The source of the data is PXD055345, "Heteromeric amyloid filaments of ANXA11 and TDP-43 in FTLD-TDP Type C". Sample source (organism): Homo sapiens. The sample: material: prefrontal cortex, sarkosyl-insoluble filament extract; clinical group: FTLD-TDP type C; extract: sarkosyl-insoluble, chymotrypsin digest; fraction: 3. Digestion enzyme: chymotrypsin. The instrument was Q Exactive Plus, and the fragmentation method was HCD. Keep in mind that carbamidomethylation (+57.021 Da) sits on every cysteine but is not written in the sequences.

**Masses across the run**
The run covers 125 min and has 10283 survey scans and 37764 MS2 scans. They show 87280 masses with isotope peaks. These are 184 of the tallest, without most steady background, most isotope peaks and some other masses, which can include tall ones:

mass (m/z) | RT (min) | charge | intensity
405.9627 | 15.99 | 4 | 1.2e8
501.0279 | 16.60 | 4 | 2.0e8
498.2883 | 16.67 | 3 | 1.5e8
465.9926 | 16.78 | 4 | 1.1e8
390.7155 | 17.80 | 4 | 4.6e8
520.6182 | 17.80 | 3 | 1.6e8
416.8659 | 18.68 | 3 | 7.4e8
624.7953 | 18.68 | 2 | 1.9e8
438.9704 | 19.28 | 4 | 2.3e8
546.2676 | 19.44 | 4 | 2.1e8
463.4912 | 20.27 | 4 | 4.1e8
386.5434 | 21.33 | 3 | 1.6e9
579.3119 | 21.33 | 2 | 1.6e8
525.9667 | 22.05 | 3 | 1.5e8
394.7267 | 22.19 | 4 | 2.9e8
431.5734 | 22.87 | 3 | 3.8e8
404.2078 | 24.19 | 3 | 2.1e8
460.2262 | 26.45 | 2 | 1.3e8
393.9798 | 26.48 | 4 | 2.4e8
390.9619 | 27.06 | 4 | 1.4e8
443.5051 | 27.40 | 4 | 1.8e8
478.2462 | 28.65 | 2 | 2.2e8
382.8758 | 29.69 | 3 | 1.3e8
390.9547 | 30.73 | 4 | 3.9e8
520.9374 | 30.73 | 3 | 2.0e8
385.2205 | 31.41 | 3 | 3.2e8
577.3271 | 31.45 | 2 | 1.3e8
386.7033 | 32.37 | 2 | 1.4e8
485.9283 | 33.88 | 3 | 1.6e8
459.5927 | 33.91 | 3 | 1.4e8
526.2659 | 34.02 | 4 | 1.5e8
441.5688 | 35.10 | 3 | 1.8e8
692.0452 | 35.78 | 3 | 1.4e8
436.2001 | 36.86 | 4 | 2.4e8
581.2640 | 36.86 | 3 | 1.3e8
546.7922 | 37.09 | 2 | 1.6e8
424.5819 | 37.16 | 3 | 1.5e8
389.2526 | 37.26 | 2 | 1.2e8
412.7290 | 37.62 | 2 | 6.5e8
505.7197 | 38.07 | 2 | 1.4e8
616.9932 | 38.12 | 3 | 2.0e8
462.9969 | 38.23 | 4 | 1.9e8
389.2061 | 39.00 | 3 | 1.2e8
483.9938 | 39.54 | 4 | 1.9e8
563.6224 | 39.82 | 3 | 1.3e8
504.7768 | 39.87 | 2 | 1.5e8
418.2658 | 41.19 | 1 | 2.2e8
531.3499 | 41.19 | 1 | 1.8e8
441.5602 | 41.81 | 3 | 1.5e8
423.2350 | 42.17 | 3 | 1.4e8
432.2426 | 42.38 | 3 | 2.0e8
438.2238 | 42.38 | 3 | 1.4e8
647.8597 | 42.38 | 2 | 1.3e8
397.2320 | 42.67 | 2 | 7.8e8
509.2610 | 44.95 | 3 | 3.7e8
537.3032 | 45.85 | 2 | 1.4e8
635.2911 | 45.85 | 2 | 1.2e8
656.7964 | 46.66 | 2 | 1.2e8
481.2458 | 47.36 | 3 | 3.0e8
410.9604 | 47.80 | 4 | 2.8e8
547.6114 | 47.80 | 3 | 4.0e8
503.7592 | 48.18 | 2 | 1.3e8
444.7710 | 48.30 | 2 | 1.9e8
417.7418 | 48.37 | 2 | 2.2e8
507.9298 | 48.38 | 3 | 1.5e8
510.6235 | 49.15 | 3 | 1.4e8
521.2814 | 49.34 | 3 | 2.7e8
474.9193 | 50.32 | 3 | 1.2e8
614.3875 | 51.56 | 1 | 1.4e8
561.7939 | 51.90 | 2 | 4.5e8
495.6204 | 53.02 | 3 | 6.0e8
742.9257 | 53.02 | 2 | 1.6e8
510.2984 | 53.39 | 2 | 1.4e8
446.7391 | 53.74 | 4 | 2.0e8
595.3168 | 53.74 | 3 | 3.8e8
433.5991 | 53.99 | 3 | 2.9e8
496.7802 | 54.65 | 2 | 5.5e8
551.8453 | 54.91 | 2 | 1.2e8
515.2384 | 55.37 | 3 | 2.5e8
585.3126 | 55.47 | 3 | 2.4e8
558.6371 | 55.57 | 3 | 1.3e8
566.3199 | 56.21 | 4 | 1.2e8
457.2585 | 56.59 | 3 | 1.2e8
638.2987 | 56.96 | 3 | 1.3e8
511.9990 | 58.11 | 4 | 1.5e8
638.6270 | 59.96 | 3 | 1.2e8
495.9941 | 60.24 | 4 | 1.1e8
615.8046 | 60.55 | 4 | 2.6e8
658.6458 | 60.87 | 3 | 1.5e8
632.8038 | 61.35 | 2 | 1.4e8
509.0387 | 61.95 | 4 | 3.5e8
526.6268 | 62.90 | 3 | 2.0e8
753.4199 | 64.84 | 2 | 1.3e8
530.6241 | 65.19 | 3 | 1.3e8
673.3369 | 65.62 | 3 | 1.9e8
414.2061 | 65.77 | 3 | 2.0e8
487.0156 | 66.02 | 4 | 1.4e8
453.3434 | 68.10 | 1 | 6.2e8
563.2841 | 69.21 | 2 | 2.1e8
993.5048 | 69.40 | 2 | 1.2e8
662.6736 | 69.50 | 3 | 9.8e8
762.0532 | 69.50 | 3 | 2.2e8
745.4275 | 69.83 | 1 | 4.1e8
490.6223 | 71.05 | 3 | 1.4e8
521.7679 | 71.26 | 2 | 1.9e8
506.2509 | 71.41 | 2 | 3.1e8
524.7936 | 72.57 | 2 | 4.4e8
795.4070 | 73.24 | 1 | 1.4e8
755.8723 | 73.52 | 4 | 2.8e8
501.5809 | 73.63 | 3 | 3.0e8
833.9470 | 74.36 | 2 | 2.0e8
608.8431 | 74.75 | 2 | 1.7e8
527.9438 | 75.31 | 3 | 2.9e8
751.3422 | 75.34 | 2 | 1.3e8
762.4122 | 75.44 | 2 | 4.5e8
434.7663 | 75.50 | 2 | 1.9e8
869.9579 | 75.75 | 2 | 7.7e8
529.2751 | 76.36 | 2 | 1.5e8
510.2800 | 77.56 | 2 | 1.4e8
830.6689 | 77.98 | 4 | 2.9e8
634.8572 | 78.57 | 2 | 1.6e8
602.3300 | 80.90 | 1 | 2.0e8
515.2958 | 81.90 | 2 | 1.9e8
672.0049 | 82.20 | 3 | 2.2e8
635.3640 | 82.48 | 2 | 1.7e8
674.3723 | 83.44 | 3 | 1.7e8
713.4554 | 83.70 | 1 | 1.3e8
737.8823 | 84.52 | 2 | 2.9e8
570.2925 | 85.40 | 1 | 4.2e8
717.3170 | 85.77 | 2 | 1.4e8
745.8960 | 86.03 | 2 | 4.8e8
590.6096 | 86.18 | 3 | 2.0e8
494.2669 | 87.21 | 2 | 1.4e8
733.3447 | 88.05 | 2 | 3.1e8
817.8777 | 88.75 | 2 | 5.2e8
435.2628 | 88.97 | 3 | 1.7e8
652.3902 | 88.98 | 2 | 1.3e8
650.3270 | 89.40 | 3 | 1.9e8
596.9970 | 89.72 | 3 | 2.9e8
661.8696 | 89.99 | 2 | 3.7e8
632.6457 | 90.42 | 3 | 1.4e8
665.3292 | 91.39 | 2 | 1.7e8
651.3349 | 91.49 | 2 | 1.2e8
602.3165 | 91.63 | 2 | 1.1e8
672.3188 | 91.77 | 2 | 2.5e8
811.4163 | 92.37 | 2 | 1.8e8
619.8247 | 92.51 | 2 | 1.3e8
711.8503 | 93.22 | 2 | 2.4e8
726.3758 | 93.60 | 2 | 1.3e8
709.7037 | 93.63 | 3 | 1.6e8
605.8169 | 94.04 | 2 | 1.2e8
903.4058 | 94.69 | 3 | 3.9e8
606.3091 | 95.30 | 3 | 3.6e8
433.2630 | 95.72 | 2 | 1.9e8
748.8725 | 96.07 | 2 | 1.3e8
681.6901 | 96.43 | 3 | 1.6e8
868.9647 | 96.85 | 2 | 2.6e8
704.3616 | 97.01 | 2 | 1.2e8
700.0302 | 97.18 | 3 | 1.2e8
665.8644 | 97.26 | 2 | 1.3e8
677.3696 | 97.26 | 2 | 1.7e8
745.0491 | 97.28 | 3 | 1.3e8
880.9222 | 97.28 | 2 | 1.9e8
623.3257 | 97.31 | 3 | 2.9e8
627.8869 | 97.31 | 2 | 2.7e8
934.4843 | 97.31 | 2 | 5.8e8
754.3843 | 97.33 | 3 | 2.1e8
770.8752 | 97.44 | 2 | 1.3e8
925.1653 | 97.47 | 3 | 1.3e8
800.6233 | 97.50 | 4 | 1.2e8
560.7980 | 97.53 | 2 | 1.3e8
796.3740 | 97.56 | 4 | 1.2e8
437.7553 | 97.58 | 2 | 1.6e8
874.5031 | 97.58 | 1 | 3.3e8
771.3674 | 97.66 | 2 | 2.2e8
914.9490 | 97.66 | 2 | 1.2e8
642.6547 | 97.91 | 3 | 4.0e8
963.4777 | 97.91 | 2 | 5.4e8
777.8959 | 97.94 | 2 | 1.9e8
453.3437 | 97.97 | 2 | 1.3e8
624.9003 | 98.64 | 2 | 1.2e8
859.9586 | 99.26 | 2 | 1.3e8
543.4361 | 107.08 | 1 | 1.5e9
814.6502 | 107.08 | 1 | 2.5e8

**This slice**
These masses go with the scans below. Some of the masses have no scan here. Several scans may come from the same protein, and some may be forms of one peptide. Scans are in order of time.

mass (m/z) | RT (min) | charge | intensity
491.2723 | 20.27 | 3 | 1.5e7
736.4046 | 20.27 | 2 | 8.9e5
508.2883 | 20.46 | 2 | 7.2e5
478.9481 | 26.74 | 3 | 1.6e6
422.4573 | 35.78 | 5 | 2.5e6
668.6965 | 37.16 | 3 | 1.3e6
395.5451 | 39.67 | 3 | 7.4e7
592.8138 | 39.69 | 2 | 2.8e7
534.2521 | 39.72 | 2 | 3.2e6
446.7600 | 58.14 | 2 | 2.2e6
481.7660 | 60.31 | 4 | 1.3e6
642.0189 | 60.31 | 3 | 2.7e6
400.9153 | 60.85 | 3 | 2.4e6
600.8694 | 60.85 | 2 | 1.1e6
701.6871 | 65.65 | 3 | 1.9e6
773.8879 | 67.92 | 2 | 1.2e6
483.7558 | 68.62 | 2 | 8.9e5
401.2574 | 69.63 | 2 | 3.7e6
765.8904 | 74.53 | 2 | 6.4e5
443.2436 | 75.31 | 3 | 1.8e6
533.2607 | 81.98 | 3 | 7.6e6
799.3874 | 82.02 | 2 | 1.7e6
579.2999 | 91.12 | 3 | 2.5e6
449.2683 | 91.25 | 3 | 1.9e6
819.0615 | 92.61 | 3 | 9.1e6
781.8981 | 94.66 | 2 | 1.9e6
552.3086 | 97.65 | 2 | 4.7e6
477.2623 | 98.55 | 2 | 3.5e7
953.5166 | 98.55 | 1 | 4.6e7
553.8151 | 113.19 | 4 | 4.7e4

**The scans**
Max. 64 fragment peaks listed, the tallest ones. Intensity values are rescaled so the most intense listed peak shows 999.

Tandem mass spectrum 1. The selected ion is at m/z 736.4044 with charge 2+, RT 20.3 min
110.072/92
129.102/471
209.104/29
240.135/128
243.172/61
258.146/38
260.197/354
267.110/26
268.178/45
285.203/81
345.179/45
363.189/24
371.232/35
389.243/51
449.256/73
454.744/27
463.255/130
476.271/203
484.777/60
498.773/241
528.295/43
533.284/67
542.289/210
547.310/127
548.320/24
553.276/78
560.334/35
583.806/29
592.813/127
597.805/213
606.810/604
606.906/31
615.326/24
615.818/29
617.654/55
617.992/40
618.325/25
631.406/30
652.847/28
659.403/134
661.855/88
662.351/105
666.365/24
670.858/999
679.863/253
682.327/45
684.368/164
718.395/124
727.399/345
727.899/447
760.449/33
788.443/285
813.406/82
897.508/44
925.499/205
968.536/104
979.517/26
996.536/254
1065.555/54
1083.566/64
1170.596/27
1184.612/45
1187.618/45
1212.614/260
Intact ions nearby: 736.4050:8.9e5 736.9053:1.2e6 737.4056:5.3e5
Identified fragments:
* 670.858 = b11++
* 606.810 = b10++
* 727.899 = parent-NH3++
* 260.197 = y2
* 727.399 = parent-H2O++
* 788.443 = b6
* 1212.614 = b10
* 996.536 = b8
* 498.773 = b8++
* 597.805 = b10-H2O++
* 542.289 = b9++
* 925.499 = b7
* 476.271 = y4
* 684.368 = y6
* 659.403 = b5
* 463.255 = b7++
* 240.135 = internal EK-H2O
* 547.310 = y5
* 662.351 = b11-NH3++
* 110.072 = immonium H
* 661.855 = b11-H2O++
* 813.406 = y7
* 285.203 = b2
* 533.284 = b9-H2O++
* 1083.566 = b9
* 243.172 = y2-NH3
* 1065.555 = b9-H2O
* 389.243 = y3
* 1184.612 = a10
* 345.179 = internal SEK
* 268.178 = b2-NH3
* 897.508 = a7
* 258.146 = internal EK
* 371.232 = y3-H2O
* 560.334 = b4
* 760.449 = a6
* 631.406 = a5
* 209.104 = internal HA
* 454.744 = b7-NH3++
* 267.110 = internal EH
* 979.517 = b8-NH3
Match: KRQFVEHASEKL (secure, 99%)

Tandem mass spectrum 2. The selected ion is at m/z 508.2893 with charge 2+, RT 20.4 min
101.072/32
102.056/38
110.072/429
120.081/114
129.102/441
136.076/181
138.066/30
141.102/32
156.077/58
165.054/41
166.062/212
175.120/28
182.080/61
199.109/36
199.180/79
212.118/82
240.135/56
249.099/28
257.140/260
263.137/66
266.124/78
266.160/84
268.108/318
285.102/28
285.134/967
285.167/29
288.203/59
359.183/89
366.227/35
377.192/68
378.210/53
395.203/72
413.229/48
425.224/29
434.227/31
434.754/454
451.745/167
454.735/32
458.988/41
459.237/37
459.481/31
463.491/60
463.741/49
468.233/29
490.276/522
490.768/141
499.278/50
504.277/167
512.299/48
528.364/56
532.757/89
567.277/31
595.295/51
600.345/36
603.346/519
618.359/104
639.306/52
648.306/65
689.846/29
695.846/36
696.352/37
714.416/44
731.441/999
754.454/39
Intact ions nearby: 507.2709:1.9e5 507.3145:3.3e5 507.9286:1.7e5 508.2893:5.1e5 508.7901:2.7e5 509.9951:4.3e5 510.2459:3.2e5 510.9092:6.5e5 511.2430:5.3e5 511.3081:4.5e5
Identified fragments:
* 731.441 = y6
* 285.134 = b2
* 603.346 = y5
* 434.754 = y7++
* 110.072 = immonium H
* 257.140 = a2
* 504.277 = y4
* 120.081 = immonium F
* 266.160 = internal HK
* 288.203 = y2
* 499.278 = parent-H2O++
* 512.299 = b4
* 413.229 = b3
* 714.416 = y6-NH3
* 102.056 = immonium E
* 366.227 = y6++
* 434.227 = b7-NH3++
Match: FHKVSERL (secure, 99%)

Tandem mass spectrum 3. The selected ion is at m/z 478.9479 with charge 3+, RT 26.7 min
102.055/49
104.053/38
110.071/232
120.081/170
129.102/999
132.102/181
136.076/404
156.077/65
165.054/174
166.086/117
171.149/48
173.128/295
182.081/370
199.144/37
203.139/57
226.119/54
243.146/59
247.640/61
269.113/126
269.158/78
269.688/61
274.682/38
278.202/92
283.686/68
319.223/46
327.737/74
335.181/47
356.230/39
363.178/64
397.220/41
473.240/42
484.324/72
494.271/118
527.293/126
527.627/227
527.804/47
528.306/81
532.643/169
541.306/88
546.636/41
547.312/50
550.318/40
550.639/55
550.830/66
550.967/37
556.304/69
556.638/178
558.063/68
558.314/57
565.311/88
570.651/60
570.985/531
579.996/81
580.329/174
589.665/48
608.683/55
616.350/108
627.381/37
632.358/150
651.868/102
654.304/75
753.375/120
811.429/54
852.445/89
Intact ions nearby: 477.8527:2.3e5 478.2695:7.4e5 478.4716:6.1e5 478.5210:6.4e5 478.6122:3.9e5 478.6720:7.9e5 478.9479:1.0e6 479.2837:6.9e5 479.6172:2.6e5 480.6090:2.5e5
Identified fragments:
* 136.076 = immonium Y
* 182.081 = y1
* 269.113 = y2
* 753.375 = y7
* 852.445 = y8
* 654.304 = y6
* 484.324 = b4
* 283.686 = b5-NH3++
* 102.055 = immonium E
* 356.230 = b3
* 627.381 = b12++
Match: KINKVVVKAGESY (secure, 98%)

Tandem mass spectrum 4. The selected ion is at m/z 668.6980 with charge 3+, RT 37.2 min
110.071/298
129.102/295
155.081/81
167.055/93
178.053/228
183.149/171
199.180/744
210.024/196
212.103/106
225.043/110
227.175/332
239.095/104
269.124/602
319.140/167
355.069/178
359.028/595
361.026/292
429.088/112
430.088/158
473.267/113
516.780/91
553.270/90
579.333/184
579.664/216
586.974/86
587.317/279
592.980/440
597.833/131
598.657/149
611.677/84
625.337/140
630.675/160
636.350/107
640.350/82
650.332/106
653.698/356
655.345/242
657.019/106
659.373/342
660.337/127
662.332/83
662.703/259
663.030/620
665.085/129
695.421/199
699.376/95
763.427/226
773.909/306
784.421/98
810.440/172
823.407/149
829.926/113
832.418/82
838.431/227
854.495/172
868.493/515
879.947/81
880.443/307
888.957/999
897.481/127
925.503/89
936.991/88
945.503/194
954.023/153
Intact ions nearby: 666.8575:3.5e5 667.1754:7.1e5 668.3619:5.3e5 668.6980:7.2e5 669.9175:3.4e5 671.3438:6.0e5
Identified fragments:
* 888.957 = y16++
* 199.180 = a2
* 227.175 = b2
* 880.443 = y16-NH3++
* 773.909 = y14++
* 838.431 = y15++
* 945.503 = y17++
* 473.267 = y4
* 829.926 = y15-NH3++
* 936.991 = y17-NH3++
* 879.947 = y16-H2O++
Match: LLTEGSEEKRSAKTVNQL picked at isotope +1 (probable, 90%)

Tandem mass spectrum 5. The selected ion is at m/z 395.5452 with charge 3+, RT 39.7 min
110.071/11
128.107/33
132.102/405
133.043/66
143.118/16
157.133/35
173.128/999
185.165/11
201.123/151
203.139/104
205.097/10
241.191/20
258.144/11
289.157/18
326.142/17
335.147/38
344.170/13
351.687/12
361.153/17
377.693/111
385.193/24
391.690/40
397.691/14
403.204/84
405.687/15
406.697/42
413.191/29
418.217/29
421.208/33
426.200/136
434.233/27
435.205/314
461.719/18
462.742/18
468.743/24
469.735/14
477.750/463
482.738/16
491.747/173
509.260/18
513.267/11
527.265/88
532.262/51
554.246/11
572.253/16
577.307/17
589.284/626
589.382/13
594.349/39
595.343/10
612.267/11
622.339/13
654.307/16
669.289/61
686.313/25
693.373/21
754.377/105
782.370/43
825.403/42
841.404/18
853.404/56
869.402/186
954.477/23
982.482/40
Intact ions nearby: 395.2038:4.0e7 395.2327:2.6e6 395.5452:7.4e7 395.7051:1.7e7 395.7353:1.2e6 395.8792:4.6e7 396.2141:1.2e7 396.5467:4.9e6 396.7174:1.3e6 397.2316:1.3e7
Identified fragments:
* 173.128 = a2
* 132.102 = y1
* 435.205 = b8++
* 869.402 = b8
* 491.747 = b9++
* 201.123 = b2
* 426.200 = b8-H2O++
* 203.139 = y2
* 527.265 = b10++
* 133.043 = immonium C(cam)
* 406.697 = b7++
* 982.482 = b9
* 841.404 = a8
* 361.153 = b3
* 654.307 = b5
* 482.738 = b9-H2O++
* 397.691 = b7-H2O++
* 110.071 = immonium H
Match: SICHRGTGIAL (secure, 99%)

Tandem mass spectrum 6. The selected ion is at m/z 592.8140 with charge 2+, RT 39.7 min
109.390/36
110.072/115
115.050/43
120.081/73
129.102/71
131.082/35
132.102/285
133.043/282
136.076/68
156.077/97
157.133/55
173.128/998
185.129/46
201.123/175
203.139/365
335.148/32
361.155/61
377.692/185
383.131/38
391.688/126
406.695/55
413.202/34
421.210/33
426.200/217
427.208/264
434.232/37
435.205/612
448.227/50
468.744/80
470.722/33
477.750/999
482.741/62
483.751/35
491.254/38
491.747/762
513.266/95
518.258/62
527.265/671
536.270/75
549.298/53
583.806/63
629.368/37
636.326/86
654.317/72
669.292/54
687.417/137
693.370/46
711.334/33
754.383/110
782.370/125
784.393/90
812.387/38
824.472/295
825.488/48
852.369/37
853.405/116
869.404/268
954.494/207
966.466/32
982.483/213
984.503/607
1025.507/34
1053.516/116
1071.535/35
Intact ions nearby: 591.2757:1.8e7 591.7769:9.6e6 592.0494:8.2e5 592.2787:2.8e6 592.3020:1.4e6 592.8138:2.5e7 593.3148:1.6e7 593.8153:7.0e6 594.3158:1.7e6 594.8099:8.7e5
The same neutral mass as scan 5, in a different charge state and at about the same time. Shared peaks include scan 5's b7++, b8, b8++, b9, b9++, b10++, y1 and y2.
Identified fragments:
* 173.128 = a2
* 491.747 = b9++
* 527.265 = b10++
* 435.205 = b8++
* 984.503 = y9
* 203.139 = y2
* 824.472 = y8
* 132.102 = y1
* 133.043 = immonium C(cam)
* 869.404 = b8
* 426.200 = b8-H2O++
* 982.483 = b9
* 954.494 = a9
* 201.123 = b2
* 687.417 = y7
* 1053.516 = b10
* 110.072 = immonium H
* 784.393 = a7
* 654.317 = b5
* 583.806 = parent-H2O++
* 518.258 = b10-H2O++
* 482.741 = b9-H2O++
* 361.155 = b3
* 406.695 = b7++
* 549.298 = y10++
* 185.129 = y2-H2O
* 812.387 = b7
* 483.751 = y9-H2O++
* 711.334 = b6
Match: SICHRGTGIAL (secure, 99%)

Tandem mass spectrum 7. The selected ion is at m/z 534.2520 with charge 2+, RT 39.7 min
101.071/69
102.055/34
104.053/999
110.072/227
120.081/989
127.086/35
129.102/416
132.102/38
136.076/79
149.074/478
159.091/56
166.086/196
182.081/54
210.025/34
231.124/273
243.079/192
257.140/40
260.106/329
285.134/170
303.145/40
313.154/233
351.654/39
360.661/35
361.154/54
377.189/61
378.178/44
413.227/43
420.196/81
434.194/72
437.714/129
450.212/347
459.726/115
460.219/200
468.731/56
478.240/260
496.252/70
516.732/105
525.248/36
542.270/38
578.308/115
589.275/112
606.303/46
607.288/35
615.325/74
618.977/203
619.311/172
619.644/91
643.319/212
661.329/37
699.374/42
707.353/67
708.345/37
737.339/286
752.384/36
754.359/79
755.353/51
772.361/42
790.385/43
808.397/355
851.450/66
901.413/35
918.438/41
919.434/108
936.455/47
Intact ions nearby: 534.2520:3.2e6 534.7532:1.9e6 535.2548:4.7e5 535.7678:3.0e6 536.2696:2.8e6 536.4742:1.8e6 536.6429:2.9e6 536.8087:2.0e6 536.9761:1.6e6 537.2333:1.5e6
Identified fragments:
* 104.053 = immonium M
* 120.081 = immonium F
* 808.397 = y6
* 450.212 = y3
* 260.106 = b2
* 737.339 = b6-H2O
* 313.154 = y2
* 110.072 = immonium H
* 460.219 = y7-NH3++
* 166.086 = y1
* 243.079 = b2-NH3
* 285.134 = internal HF
* 459.726 = y7-H2O++
* 578.308 = y4
* 919.434 = y7-NH3
* 496.252 = internal TEKH
* 101.071 = immonium Q
* 707.353 = y5
* 468.731 = y7++
* 361.154 = b3
* 755.353 = b6
* 936.455 = y7
* 378.178 = b6++
* 790.385 = y6-H2O
* 413.227 = internal KHF
* 918.438 = y7-H2O
* 257.140 = internal HF-CO
* 542.270 = internal EKHF
* 525.248 = parent-H2O++
* 102.055 = immonium E
Match: MQTEKHFF (secure, 99%)

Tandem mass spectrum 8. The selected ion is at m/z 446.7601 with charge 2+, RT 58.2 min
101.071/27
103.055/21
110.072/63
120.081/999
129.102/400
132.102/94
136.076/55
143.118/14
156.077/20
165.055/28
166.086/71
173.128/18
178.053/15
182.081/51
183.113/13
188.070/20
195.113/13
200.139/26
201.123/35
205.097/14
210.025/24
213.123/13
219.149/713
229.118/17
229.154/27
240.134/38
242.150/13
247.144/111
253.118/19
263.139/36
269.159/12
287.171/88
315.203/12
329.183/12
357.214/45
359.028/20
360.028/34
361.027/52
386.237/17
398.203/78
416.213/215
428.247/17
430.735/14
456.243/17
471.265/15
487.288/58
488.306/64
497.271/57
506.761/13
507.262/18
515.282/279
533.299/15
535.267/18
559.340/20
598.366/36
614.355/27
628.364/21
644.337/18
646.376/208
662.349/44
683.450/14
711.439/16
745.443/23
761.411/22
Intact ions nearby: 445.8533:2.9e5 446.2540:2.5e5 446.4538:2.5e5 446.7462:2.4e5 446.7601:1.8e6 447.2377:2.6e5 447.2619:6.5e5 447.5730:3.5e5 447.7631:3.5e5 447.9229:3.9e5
Identified fragments:
* 120.081 = immonium F
* 219.149 = a2
* 416.213 = internal SAKE
* 646.376 = y6
* 247.144 = b2
* 132.102 = y1
* 287.171 = internal SAK
* 488.306 = y4
* 357.214 = internal KEV
* 662.349 = b6
* 201.123 = internal EV-CO
* 200.139 = internal AK
* 745.443 = y7
* 761.411 = b7
* 628.364 = y6-H2O
* 559.340 = y5
* 644.337 = b6-H2O
* 229.118 = internal EV
* 428.247 = internal AKEV
* 386.237 = internal VSAK
* 329.183 = internal AKE
* 269.159 = internal SAK-H2O
Match: FVSAKEVL (secure, 99%)

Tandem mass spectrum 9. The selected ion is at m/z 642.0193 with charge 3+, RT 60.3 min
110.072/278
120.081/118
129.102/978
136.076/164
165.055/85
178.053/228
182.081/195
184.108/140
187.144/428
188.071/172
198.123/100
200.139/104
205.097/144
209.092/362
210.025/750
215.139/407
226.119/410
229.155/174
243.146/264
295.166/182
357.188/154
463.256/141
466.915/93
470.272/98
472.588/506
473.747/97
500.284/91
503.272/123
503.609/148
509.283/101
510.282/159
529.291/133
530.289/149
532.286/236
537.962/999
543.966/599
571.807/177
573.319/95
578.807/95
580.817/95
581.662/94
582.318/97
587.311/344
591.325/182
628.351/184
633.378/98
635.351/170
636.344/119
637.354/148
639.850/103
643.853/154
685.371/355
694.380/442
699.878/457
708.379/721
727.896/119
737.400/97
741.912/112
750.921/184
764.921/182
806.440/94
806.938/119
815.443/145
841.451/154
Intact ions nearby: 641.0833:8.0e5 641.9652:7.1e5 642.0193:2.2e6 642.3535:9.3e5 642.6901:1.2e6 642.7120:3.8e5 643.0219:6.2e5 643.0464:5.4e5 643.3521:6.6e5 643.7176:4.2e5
Identified fragments:
* 708.379 = b13++
* 226.119 = b2-NH3
* 110.072 = immonium H
* 243.146 = b2
* 532.286 = internal PLSPH
* 182.081 = y1
* 628.351 = y5-H2O
* 591.325 = b11++
* 764.921 = b14++
* 295.166 = y2
* 136.076 = immonium Y
* 841.451 = y15++
* 357.188 = b3
* 815.443 = b15++
* 463.256 = y8-H2O++
* 636.344 = parent-NH3+++
* 727.896 = y13++
* 806.938 = b15-NH3++
* 639.850 = b12++
* 509.283 = b5-H2O
* 470.272 = b4
* 582.318 = b11-H2O++
* 806.440 = b15-H2O++
Match: NKNIGSNRPLSPHITIY (secure, 99%)

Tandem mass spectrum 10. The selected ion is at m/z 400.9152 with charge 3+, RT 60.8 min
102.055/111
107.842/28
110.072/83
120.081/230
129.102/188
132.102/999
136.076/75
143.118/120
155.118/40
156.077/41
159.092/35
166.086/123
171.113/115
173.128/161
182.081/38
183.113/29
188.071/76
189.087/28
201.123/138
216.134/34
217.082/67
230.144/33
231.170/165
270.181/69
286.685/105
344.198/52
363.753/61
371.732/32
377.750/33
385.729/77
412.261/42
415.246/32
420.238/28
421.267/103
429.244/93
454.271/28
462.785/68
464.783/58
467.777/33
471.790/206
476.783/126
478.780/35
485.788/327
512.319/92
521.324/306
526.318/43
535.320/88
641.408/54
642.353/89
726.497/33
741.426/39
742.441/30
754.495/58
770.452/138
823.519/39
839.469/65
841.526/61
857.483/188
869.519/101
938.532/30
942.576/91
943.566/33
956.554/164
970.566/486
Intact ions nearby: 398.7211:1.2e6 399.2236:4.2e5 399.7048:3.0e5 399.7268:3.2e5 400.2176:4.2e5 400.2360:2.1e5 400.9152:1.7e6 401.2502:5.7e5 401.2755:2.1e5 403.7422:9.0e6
Identified fragments:
* 132.102 = y1
* 970.566 = b9
* 485.788 = b9++
* 231.170 = y2
* 173.128 = a2
* 201.123 = b2
* 476.783 = b9-H2O++
* 143.118 = internal GI-CO
* 171.113 = internal GI
* 102.055 = immonium E
* 421.267 = b8++
* 942.576 = a9
* 535.320 = b10++
* 217.082 = internal SE
* 841.526 = b8
* 754.495 = b7
* 641.408 = b6
* 526.318 = b10-H2O++
* 412.261 = b8-H2O++
* 823.519 = b8-H2O
* 216.134 = internal SK
* 726.497 = a7
* 377.750 = b7++
* 183.113 = b2-H2O
* 189.087 = internal SE-CO
Match: LSKVRGISEVL (secure, 99%)

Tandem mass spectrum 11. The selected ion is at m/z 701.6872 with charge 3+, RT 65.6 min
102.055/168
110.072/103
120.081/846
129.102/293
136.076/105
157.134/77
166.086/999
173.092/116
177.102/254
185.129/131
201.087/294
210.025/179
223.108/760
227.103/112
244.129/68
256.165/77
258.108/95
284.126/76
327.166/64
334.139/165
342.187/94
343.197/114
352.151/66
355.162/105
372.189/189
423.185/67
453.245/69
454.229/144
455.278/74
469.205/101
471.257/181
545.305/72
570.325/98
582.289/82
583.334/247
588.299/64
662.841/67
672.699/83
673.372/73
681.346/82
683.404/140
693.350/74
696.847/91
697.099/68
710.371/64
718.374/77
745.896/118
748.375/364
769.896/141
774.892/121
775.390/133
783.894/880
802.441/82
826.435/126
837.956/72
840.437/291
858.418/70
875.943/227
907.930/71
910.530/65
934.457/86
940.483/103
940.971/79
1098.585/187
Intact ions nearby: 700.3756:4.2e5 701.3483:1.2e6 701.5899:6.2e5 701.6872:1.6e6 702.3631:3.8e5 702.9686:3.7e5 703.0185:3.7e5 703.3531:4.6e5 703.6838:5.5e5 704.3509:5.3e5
Identified fragments:
* 166.086 = y1
* 783.894 = b16++
* 120.081 = immonium F
* 223.108 = y2
* 748.375 = b15++
* 201.087 = internal AE
* 840.437 = b17++
* 583.334 = b5
* 875.943 = b18++
* 1098.585 = b10
* 102.055 = immonium E
* 334.139 = y3-H2O
* 775.390 = b16-NH3++
* 185.129 = internal AL
* 774.892 = b16-H2O++
* 173.092 = internal AE-CO
* 227.103 = internal PE
* 940.483 = b19++
* 469.205 = internal PEGGGA
* 258.108 = internal AEG
* 342.187 = b3
* 256.165 = internal ALA
* 157.134 = internal AL-CO
* 284.126 = internal PEG
* 455.278 = b4
* 423.185 = y4
* 662.841 = b12++
* 352.151 = y3
* 910.530 = b8
Match: NARIQKAQGMPEGGGALAEGF picked at isotope +1 (secure, 99%)

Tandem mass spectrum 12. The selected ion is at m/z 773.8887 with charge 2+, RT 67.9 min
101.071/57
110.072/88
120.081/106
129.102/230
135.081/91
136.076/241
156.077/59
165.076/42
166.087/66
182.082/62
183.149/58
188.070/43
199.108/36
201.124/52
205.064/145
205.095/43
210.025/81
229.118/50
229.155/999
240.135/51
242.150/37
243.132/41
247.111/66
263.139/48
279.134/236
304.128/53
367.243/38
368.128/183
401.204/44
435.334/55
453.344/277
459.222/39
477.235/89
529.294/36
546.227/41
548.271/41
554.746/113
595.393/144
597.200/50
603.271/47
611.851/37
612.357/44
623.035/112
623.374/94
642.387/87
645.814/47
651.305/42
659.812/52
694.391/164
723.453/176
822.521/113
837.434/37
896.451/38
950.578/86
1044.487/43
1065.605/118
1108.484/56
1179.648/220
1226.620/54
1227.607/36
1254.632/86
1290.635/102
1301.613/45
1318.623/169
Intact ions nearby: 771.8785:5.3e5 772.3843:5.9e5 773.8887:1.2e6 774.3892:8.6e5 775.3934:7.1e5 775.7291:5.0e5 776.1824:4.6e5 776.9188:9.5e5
Identified fragments:
* 229.155 = y2
* 136.076 = immonium Y
* 1179.648 = y10
* 368.128 = b3
* 723.453 = y6
* 1318.623 = b11
* 205.064 = b2
* 595.393 = y5
* 1065.605 = y9
* 554.746 = b9++
* 822.521 = y7
* 1290.635 = a11
* 950.578 = y8
* 101.071 = immonium Q
* 1108.484 = b9
* 304.128 = b3-CH4SO
* 659.812 = b11++
* 597.200 = b5
* 603.271 = b10++
* 1044.487 = b9-CH4SO
* 651.305 = b11-NH3++
* 367.243 = internal RPI
Match: M[Oxidation]GYNDQVQRPIPL (secure, 99%)

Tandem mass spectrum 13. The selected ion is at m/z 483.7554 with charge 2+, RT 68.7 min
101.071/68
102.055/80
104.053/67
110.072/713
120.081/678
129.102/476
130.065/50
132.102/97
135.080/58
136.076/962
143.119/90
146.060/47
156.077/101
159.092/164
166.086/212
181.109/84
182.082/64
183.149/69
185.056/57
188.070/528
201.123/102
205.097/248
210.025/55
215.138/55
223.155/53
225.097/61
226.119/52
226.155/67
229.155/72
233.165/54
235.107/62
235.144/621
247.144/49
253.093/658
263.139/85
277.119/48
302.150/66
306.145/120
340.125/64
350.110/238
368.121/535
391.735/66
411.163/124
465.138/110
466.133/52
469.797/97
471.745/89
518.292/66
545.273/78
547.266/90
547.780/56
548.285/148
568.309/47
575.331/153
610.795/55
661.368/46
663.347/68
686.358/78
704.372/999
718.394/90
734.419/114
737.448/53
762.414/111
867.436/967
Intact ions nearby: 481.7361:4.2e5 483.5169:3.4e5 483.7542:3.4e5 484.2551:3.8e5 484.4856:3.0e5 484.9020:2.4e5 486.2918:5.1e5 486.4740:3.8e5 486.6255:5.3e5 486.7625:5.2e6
Identified fragments:
* 704.372 = y5
* 867.436 = y6
* 136.076 = immonium Y
* 235.144 = a2
* 205.097 = y1
* 159.092 = immonium W
* 575.331 = y4
* 548.285 = b4
* 306.145 = y2
* 734.419 = a6
* 762.414 = b6
* 263.139 = b2
* 102.055 = immonium E
* 686.358 = y5-H2O
* 661.368 = b5
Match: VYERLTW (secure, 99%)

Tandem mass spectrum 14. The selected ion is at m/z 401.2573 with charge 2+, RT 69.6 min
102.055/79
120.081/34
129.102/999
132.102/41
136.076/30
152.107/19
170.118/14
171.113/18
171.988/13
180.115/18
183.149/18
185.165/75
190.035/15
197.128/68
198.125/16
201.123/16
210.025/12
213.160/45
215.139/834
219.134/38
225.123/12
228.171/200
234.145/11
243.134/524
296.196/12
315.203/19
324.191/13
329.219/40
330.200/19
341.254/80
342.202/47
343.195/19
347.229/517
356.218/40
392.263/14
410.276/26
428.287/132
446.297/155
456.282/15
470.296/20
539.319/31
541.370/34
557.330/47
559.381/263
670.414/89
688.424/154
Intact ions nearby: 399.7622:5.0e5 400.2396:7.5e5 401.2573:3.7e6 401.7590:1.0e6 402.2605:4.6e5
Identified fragments:
* 215.139 = a2
* 243.134 = b2
* 347.229 = y3
* 559.381 = y5
* 228.171 = internal VK
* 446.297 = y4
* 688.424 = y6
* 428.287 = y4-H2O
* 670.414 = b6
* 341.254 = internal LVK
* 102.055 = immonium E
* 185.165 = internal LV-CO
* 342.202 = internal ELV
* 213.160 = internal LV
* 132.102 = y1
* 356.218 = b3
* 329.219 = y3-H2O
* 219.134 = y2
* 541.370 = y5-H2O
* 470.296 = internal ELVK
* 315.203 = internal VKS
* 330.200 = y3-NH3
* 201.123 = y2-H2O
* 324.191 = internal ELV-H2O
* 225.123 = b2-H2O
Match: LELVKSL (probable, 95%)

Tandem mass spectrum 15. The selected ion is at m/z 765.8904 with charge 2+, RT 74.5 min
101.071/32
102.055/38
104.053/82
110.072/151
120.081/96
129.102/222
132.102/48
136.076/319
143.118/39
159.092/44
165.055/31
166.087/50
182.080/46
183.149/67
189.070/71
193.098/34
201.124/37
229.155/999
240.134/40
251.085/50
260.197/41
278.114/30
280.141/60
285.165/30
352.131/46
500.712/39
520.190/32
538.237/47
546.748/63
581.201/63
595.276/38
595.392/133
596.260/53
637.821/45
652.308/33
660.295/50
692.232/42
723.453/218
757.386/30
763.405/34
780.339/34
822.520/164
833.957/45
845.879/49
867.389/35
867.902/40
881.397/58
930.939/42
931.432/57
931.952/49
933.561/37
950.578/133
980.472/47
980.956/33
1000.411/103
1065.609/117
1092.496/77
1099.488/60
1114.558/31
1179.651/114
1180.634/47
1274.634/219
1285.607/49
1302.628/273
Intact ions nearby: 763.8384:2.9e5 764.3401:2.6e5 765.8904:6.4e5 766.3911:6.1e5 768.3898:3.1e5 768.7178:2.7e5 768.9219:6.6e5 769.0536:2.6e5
Relative to scan 12, the neutral mass is about 16.00 Da lighter. Recurring here: that scan's y2, y5, y6, y7, y8, y9 and y10. Shifted by that mass, divided by the ion's charge: scan 12's b2 to 189.070, b3 to 352.131, b5 to 581.201, b9 to 1092.496, b9++ to 546.748.
Identified fragments:
* 229.155 = y2
* 136.076 = immonium Y
* 1302.628 = b11
* 1274.634 = a11
* 723.453 = y6
* 822.520 = y7
* 595.392 = y5
* 950.578 = y8
* 1065.609 = y9
* 1179.651 = y10
* 104.053 = immonium M
* 1092.496 = b9
* 189.070 = b2
* 546.748 = b9++
* 581.201 = b5
* 1285.607 = b11-NH3
* 132.102 = y1
* 538.237 = b9-NH3++
* 352.131 = b3
* 692.232 = b6-NH3
* 595.276 = b10++
* 933.561 = y8-NH3
* 101.071 = immonium Q
* 757.386 = parent-NH3++
* 278.114 = internal YN
* 285.165 = internal QR
Match: MGYNDQVQRPIPL (secure, 99%)

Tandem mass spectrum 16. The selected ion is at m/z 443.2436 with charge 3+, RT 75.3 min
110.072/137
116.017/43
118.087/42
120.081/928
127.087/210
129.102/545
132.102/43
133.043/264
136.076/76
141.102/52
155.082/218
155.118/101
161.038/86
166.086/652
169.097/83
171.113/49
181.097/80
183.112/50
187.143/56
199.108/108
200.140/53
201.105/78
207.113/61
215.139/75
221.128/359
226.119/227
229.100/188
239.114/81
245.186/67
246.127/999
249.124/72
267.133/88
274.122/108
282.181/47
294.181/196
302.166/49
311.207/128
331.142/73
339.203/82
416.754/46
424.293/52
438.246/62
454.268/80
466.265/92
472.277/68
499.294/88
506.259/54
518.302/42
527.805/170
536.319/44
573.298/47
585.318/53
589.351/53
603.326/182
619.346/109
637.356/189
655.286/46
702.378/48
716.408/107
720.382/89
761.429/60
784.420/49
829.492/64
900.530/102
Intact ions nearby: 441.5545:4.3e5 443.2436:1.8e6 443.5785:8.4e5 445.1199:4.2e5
Identified fragments:
* 246.127 = a2
* 120.081 = immonium F
* 166.086 = y1
* 133.043 = a1
* 226.119 = internal GPA
* 155.082 = internal GP
* 127.087 = internal GP-CO
* 294.181 = y2
* 603.326 = y5
* 527.805 = y10++
* 110.072 = immonium H
* 274.122 = b2
* 716.408 = y6
* 900.530 = y8
* 466.265 = y4
* 499.294 = y9++
* 169.097 = internal PA
* 339.203 = internal LGPA
* 239.114 = internal HT
* 331.142 = b3
* 829.492 = y7
* 438.246 = internal HTAK
* 200.140 = internal AK
* 585.318 = y5-H2O
* 141.102 = internal PA-CO
* 183.112 = y3++
* 302.166 = y5++
* 171.113 = internal LG
* 282.181 = internal PAL
Match: CLGPALIHTAKF (secure, 99%)

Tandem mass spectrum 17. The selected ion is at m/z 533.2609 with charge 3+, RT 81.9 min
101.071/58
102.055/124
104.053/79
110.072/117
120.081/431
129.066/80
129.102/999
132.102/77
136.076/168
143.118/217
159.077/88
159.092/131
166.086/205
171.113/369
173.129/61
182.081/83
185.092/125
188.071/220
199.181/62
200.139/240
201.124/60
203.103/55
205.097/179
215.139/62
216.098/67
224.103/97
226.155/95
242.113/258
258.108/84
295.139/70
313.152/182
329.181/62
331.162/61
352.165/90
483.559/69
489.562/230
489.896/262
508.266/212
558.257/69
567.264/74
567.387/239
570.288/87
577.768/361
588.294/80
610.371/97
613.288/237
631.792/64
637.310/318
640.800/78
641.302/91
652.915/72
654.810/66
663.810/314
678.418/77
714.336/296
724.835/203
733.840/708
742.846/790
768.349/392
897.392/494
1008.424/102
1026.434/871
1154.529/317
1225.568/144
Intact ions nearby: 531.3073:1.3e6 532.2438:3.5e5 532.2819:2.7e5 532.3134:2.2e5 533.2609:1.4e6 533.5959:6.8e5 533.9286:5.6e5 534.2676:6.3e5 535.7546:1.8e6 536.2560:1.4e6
Identified fragments:
* 1026.434 = y7
* 742.846 = y12++
* 733.840 = y12-H2O++
* 897.392 = y6
* 120.081 = immonium F
* 768.349 = y5
* 171.113 = b2
* 577.768 = y8++
* 637.310 = y4
* 1154.529 = y8
* 663.810 = y10++
* 714.336 = y11++
* 200.139 = internal AK
* 613.288 = y9++
* 143.118 = a2
* 508.266 = y3
* 205.097 = y1
* 1225.568 = y9
* 159.092 = immonium W
* 185.092 = internal TT-H2O
* 102.055 = immonium E
* 1008.424 = y7-H2O
* 352.165 = y2
* 159.077 = internal GT
* 104.053 = immonium M
* 654.810 = y10-H2O++
* 329.181 = internal AKE
* 331.162 = internal GTTA
* 203.103 = internal TT
Match: LGTTAKEEMERFW (secure, 99%)

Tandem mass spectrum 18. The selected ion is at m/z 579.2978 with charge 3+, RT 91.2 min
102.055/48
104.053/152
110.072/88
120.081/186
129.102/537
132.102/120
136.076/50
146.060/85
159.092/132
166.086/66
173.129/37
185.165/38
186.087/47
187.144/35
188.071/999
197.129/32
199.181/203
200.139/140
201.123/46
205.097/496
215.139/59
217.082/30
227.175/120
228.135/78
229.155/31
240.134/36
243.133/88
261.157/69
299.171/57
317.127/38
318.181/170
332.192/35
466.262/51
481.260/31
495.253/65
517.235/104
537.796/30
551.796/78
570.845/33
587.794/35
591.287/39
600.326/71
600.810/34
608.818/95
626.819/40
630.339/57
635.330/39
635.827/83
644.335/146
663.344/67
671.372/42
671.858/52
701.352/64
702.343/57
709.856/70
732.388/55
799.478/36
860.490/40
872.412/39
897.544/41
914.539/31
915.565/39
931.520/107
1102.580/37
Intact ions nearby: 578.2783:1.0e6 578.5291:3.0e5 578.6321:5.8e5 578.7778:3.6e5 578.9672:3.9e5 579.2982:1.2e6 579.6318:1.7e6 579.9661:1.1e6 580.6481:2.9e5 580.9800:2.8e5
Identified fragments:
* 205.097 = y1
* 318.181 = y2
* 104.053 = immonium M
* 644.335 = b13++
* 159.092 = immonium W
* 517.235 = b5
* 608.818 = b12++
* 635.827 = b13-NH3++
* 551.796 = b11++
* 709.856 = b14++
* 495.253 = b10++
* 299.171 = internal INA
* 872.412 = b9-H2O
* 635.330 = b13-H2O++
* 317.127 = internal NAM
* 1102.580 = b11
Match: GRTSN[Deamidated]GKSTVINAMLW (probable, 95%)

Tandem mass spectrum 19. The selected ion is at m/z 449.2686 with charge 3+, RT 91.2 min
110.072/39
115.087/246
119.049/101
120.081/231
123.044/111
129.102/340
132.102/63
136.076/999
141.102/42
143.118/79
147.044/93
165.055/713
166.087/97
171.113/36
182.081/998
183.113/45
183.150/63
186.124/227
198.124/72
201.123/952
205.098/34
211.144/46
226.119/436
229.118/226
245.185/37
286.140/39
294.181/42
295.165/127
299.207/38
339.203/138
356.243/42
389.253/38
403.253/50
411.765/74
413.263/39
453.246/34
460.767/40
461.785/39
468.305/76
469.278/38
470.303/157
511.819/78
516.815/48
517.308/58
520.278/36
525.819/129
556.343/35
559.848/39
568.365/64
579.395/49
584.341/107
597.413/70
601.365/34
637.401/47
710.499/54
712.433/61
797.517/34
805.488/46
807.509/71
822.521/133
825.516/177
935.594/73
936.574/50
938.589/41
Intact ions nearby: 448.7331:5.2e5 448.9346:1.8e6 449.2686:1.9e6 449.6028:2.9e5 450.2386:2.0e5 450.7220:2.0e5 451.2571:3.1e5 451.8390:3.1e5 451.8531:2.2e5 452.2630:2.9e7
Identified fragments:
* 136.076 = immonium Y
* 182.081 = y1
* 201.123 = a2
* 226.119 = internal PQ
* 186.124 = internal GK
* 229.118 = b2
* 825.516 = b8
* 339.203 = internal IPQ
* 525.819 = b10++
* 295.165 = y2
* 584.341 = b6
* 143.118 = internal LG-CO
* 198.124 = internal PQ-CO
* 807.509 = b8-H2O
* 183.150 = internal IP-CO
* 712.433 = b7
* 517.308 = b10-NH3++
* 516.815 = b10-H2O++
* 211.144 = internal IP
* 413.263 = b8++
* 286.140 = b3
* 461.785 = b9++
* 299.207 = internal LGK
* 171.113 = internal LG
* 520.278 = y4
* 556.343 = a6
* 453.246 = b5-H2O
Match: DLGKGLKIPQLY picked at isotope +1 (secure, 99%)

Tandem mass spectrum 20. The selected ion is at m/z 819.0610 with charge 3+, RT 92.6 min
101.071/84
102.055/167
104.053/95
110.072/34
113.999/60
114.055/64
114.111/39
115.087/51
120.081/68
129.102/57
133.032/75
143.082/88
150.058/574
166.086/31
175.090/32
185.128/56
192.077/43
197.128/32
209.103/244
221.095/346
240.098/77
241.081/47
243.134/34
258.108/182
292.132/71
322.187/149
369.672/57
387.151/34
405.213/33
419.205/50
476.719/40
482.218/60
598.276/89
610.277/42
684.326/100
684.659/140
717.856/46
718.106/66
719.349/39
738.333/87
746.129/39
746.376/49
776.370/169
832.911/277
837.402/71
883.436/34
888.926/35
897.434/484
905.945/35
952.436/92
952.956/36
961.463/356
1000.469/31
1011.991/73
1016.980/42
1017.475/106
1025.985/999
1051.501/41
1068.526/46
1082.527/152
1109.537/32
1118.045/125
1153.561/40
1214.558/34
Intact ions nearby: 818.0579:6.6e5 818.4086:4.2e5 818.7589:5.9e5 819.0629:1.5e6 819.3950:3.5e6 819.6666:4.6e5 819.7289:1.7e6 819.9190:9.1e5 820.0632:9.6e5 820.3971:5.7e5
Identified fragments:
* 1025.985 = b17++
* 150.058 = y1
* 897.434 = b15++
* 961.463 = b16++
* 221.095 = y2
* 832.911 = b14++
* 209.103 = b2
* 258.108 = internal EQ
* 776.370 = b13++
* 102.055 = immonium E
* 1082.527 = b18++
* 322.187 = b3
* 1118.045 = b19++
* 1017.475 = b17-NH3++
* 104.053 = immonium M
* 952.436 = b8
* 143.082 = internal AA
* 738.333 = b6
* 101.071 = immonium Q
* 240.098 = internal EQ-H2O
* 837.402 = b7
* 292.132 = y3
* 482.218 = b4
* 369.672 = b6++
* 185.128 = internal IA
* 115.087 = internal AA-CO
* 419.205 = b7++
* 1016.980 = b17-H2O++
* 610.277 = b5
* 1051.501 = b9
* 1153.561 = b20++
* 476.719 = b8++
* 719.349 = b12++
* 952.956 = b16-NH3++
* 888.926 = b15-NH3++
* 243.134 = internal LE
* 387.151 = internal EQE
* 110.072 = immonium H
* 405.213 = y4
* 1109.537 = b19-NH3++
* 1000.469 = y9-H2O
Match: AHLCQQVDVTRENLEQEIAAM (secure, 99%)

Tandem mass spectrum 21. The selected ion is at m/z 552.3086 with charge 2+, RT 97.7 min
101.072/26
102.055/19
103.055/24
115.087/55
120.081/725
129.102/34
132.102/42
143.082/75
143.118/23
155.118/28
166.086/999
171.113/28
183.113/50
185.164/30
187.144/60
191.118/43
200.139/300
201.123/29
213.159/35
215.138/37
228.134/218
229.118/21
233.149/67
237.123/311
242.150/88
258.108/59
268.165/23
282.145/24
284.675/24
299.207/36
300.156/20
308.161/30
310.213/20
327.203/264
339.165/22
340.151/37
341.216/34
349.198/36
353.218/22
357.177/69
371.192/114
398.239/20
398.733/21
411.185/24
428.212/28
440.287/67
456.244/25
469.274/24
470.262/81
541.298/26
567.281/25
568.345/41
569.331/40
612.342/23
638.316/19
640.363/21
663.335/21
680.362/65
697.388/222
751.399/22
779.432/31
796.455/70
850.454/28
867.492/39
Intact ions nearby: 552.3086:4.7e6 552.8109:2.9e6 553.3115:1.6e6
Identified fragments:
* 166.086 = y1
* 120.081 = immonium F
* 237.123 = y2
* 200.139 = a2
* 327.203 = b3
* 697.388 = b6
* 228.134 = b2
* 371.192 = internal LQE
* 242.150 = internal LQ
* 470.262 = internal VLQE
* 143.082 = internal AA
* 796.455 = b7
* 357.177 = internal QEV
* 440.287 = b4
* 680.362 = b6-NH3
* 258.108 = internal QE
* 115.087 = internal AA-CO
* 568.345 = b5
* 867.492 = b8
* 299.207 = a3
* 213.159 = internal LV
* 341.216 = internal VLQ
* 779.432 = b7-NH3
* 308.161 = y3
* 185.164 = internal LV-CO
* 201.123 = internal EV-CO
* 171.113 = internal VA
* 428.212 = internal QEVA
* 101.072 = immonium Q
* 282.145 = internal EVA-H2O
* 143.118 = internal VA-CO
* 339.165 = internal QEV-H2O
* 229.118 = internal EV
* 300.156 = internal EVA
* 102.055 = immonium E
Match: NLVLQEVAAF (secure, 99%)

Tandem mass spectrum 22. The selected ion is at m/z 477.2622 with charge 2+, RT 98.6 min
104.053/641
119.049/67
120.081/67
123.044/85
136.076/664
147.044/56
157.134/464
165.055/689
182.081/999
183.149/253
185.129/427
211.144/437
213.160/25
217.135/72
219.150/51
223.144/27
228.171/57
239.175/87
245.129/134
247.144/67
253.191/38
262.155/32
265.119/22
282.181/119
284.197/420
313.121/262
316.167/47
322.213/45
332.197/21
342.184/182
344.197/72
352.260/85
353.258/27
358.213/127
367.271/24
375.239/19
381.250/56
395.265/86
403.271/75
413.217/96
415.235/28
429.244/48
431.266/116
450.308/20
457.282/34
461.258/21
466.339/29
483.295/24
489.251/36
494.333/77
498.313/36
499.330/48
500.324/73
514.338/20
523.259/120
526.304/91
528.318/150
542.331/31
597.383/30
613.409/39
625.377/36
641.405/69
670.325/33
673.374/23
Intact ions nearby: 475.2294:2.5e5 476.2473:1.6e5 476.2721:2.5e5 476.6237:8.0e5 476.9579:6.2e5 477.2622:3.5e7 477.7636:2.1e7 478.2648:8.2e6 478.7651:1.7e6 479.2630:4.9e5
Identified fragments:
* 182.081 = y1
* 136.076 = immonium Y
* 104.053 = immonium M
* 157.134 = a2
* 211.144 = internal PL
* 185.129 = b2
* 284.197 = b3
* 313.121 = y2
* 183.149 = internal PL-CO
* 342.184 = internal PLM
* 528.318 = b5
* 245.129 = internal FP
* 358.213 = internal FPL
* 523.259 = y4
* 431.266 = b4
* 403.271 = a4
* 500.324 = a5
* 344.197 = internal VFP
* 217.135 = internal FP-CO
* 641.405 = b6
* 120.081 = immonium F
* 247.144 = internal VF
* 219.150 = internal VF-CO
* 613.409 = a6
* 489.251 = internal FPLM
* 457.282 = internal LVFP
* 670.325 = y5
* 213.160 = internal LV
Match: ALVFPLMY (secure, 99%)

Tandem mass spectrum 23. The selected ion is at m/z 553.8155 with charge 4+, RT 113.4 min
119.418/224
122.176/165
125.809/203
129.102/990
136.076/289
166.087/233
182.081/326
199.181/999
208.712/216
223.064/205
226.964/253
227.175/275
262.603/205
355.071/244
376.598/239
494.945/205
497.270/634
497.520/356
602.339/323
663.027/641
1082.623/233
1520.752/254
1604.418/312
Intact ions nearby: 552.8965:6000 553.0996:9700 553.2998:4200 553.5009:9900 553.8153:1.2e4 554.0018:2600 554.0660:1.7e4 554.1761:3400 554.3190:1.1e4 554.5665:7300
Identified fragments: -
Match: no peptide assigned

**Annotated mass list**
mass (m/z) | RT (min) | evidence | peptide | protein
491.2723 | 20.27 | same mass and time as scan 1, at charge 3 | KRQFVEHASEKL | MFN2
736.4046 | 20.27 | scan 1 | KRQFVEHASEKL | MFN2
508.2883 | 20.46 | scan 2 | FHKVSERL | MFN2
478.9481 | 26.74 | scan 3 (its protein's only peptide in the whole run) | KINKVVVKAGESY | SH2D3C (rests on one peptide)
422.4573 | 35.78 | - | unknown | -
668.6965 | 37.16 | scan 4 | LLTEGSEEKRSAKTVNQL picked at isotope +1 | MFN2
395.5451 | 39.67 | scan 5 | SICHRGTGIAL | SDHC
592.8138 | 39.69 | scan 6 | SICHRGTGIAL | SDHC
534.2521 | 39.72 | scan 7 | MQTEKHFF | MFN2
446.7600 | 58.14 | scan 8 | FVSAKEVL | MFN2 (or a close relative)
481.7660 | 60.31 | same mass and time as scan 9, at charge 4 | NKNIGSNRPLSPHITIY | SDHC
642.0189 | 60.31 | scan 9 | NKNIGSNRPLSPHITIY | SDHC
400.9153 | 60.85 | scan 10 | LSKVRGISEVL | MFN2
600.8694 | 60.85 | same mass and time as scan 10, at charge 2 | LSKVRGISEVL | MFN2
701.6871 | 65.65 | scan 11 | NARIQKAQGMPEGGGALAEGF picked at isotope +1 | MFN2
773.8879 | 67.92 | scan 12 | M[Oxidation]GYNDQVQRPIPL | MFN2
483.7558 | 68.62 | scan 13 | VYERLTW | MFN2
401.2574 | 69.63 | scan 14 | LELVKSL | SDHC
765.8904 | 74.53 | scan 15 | MGYNDQVQRPIPL | MFN2
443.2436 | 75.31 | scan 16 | CLGPALIHTAKF | SDHC
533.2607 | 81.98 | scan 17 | LGTTAKEEMERFW | SDHC
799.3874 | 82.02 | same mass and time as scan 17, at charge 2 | LGTTAKEEMERFW | SDHC
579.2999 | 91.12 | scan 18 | GRTSN[Deamidated]GKSTVINAMLW | MFN2
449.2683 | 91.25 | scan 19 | DLGKGLKIPQLY picked at isotope +1 | SDHC
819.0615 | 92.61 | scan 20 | AHLCQQVDVTRENLEQEIAAM | MFN2
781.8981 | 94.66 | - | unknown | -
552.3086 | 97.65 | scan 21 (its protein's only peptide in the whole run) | NLVLQEVAAF | SCAI (rests on one peptide)
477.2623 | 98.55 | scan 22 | ALVFPLMY | SDHC
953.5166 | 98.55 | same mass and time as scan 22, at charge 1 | ALVFPLMY | SDHC
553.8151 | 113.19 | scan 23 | unknown | -

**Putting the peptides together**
- Scans 1, 2, 4, 7, 8, 10, 11, 12, 13, 15, 18 and 20: 11 peptides of Mitofusin-2 (MFN2, O95140). These scans cover residues 82-92, 103-118, 146-163, 234-248, 303-331, 567-579, 646-652, 662-673 and 697-717 of its 757 residues. 1 of the peptides could also come from a close relative.
- Scans 5, 6, 9, 14, 16, 17, 19 and 22: 7 peptides of Succinate dehydrogenase cytochrome b560 subunit, mitochondrial (SDHC, Q99643). These scans cover residues 30-59, 68-78, 100-126 and 138-149 of its 169 residues.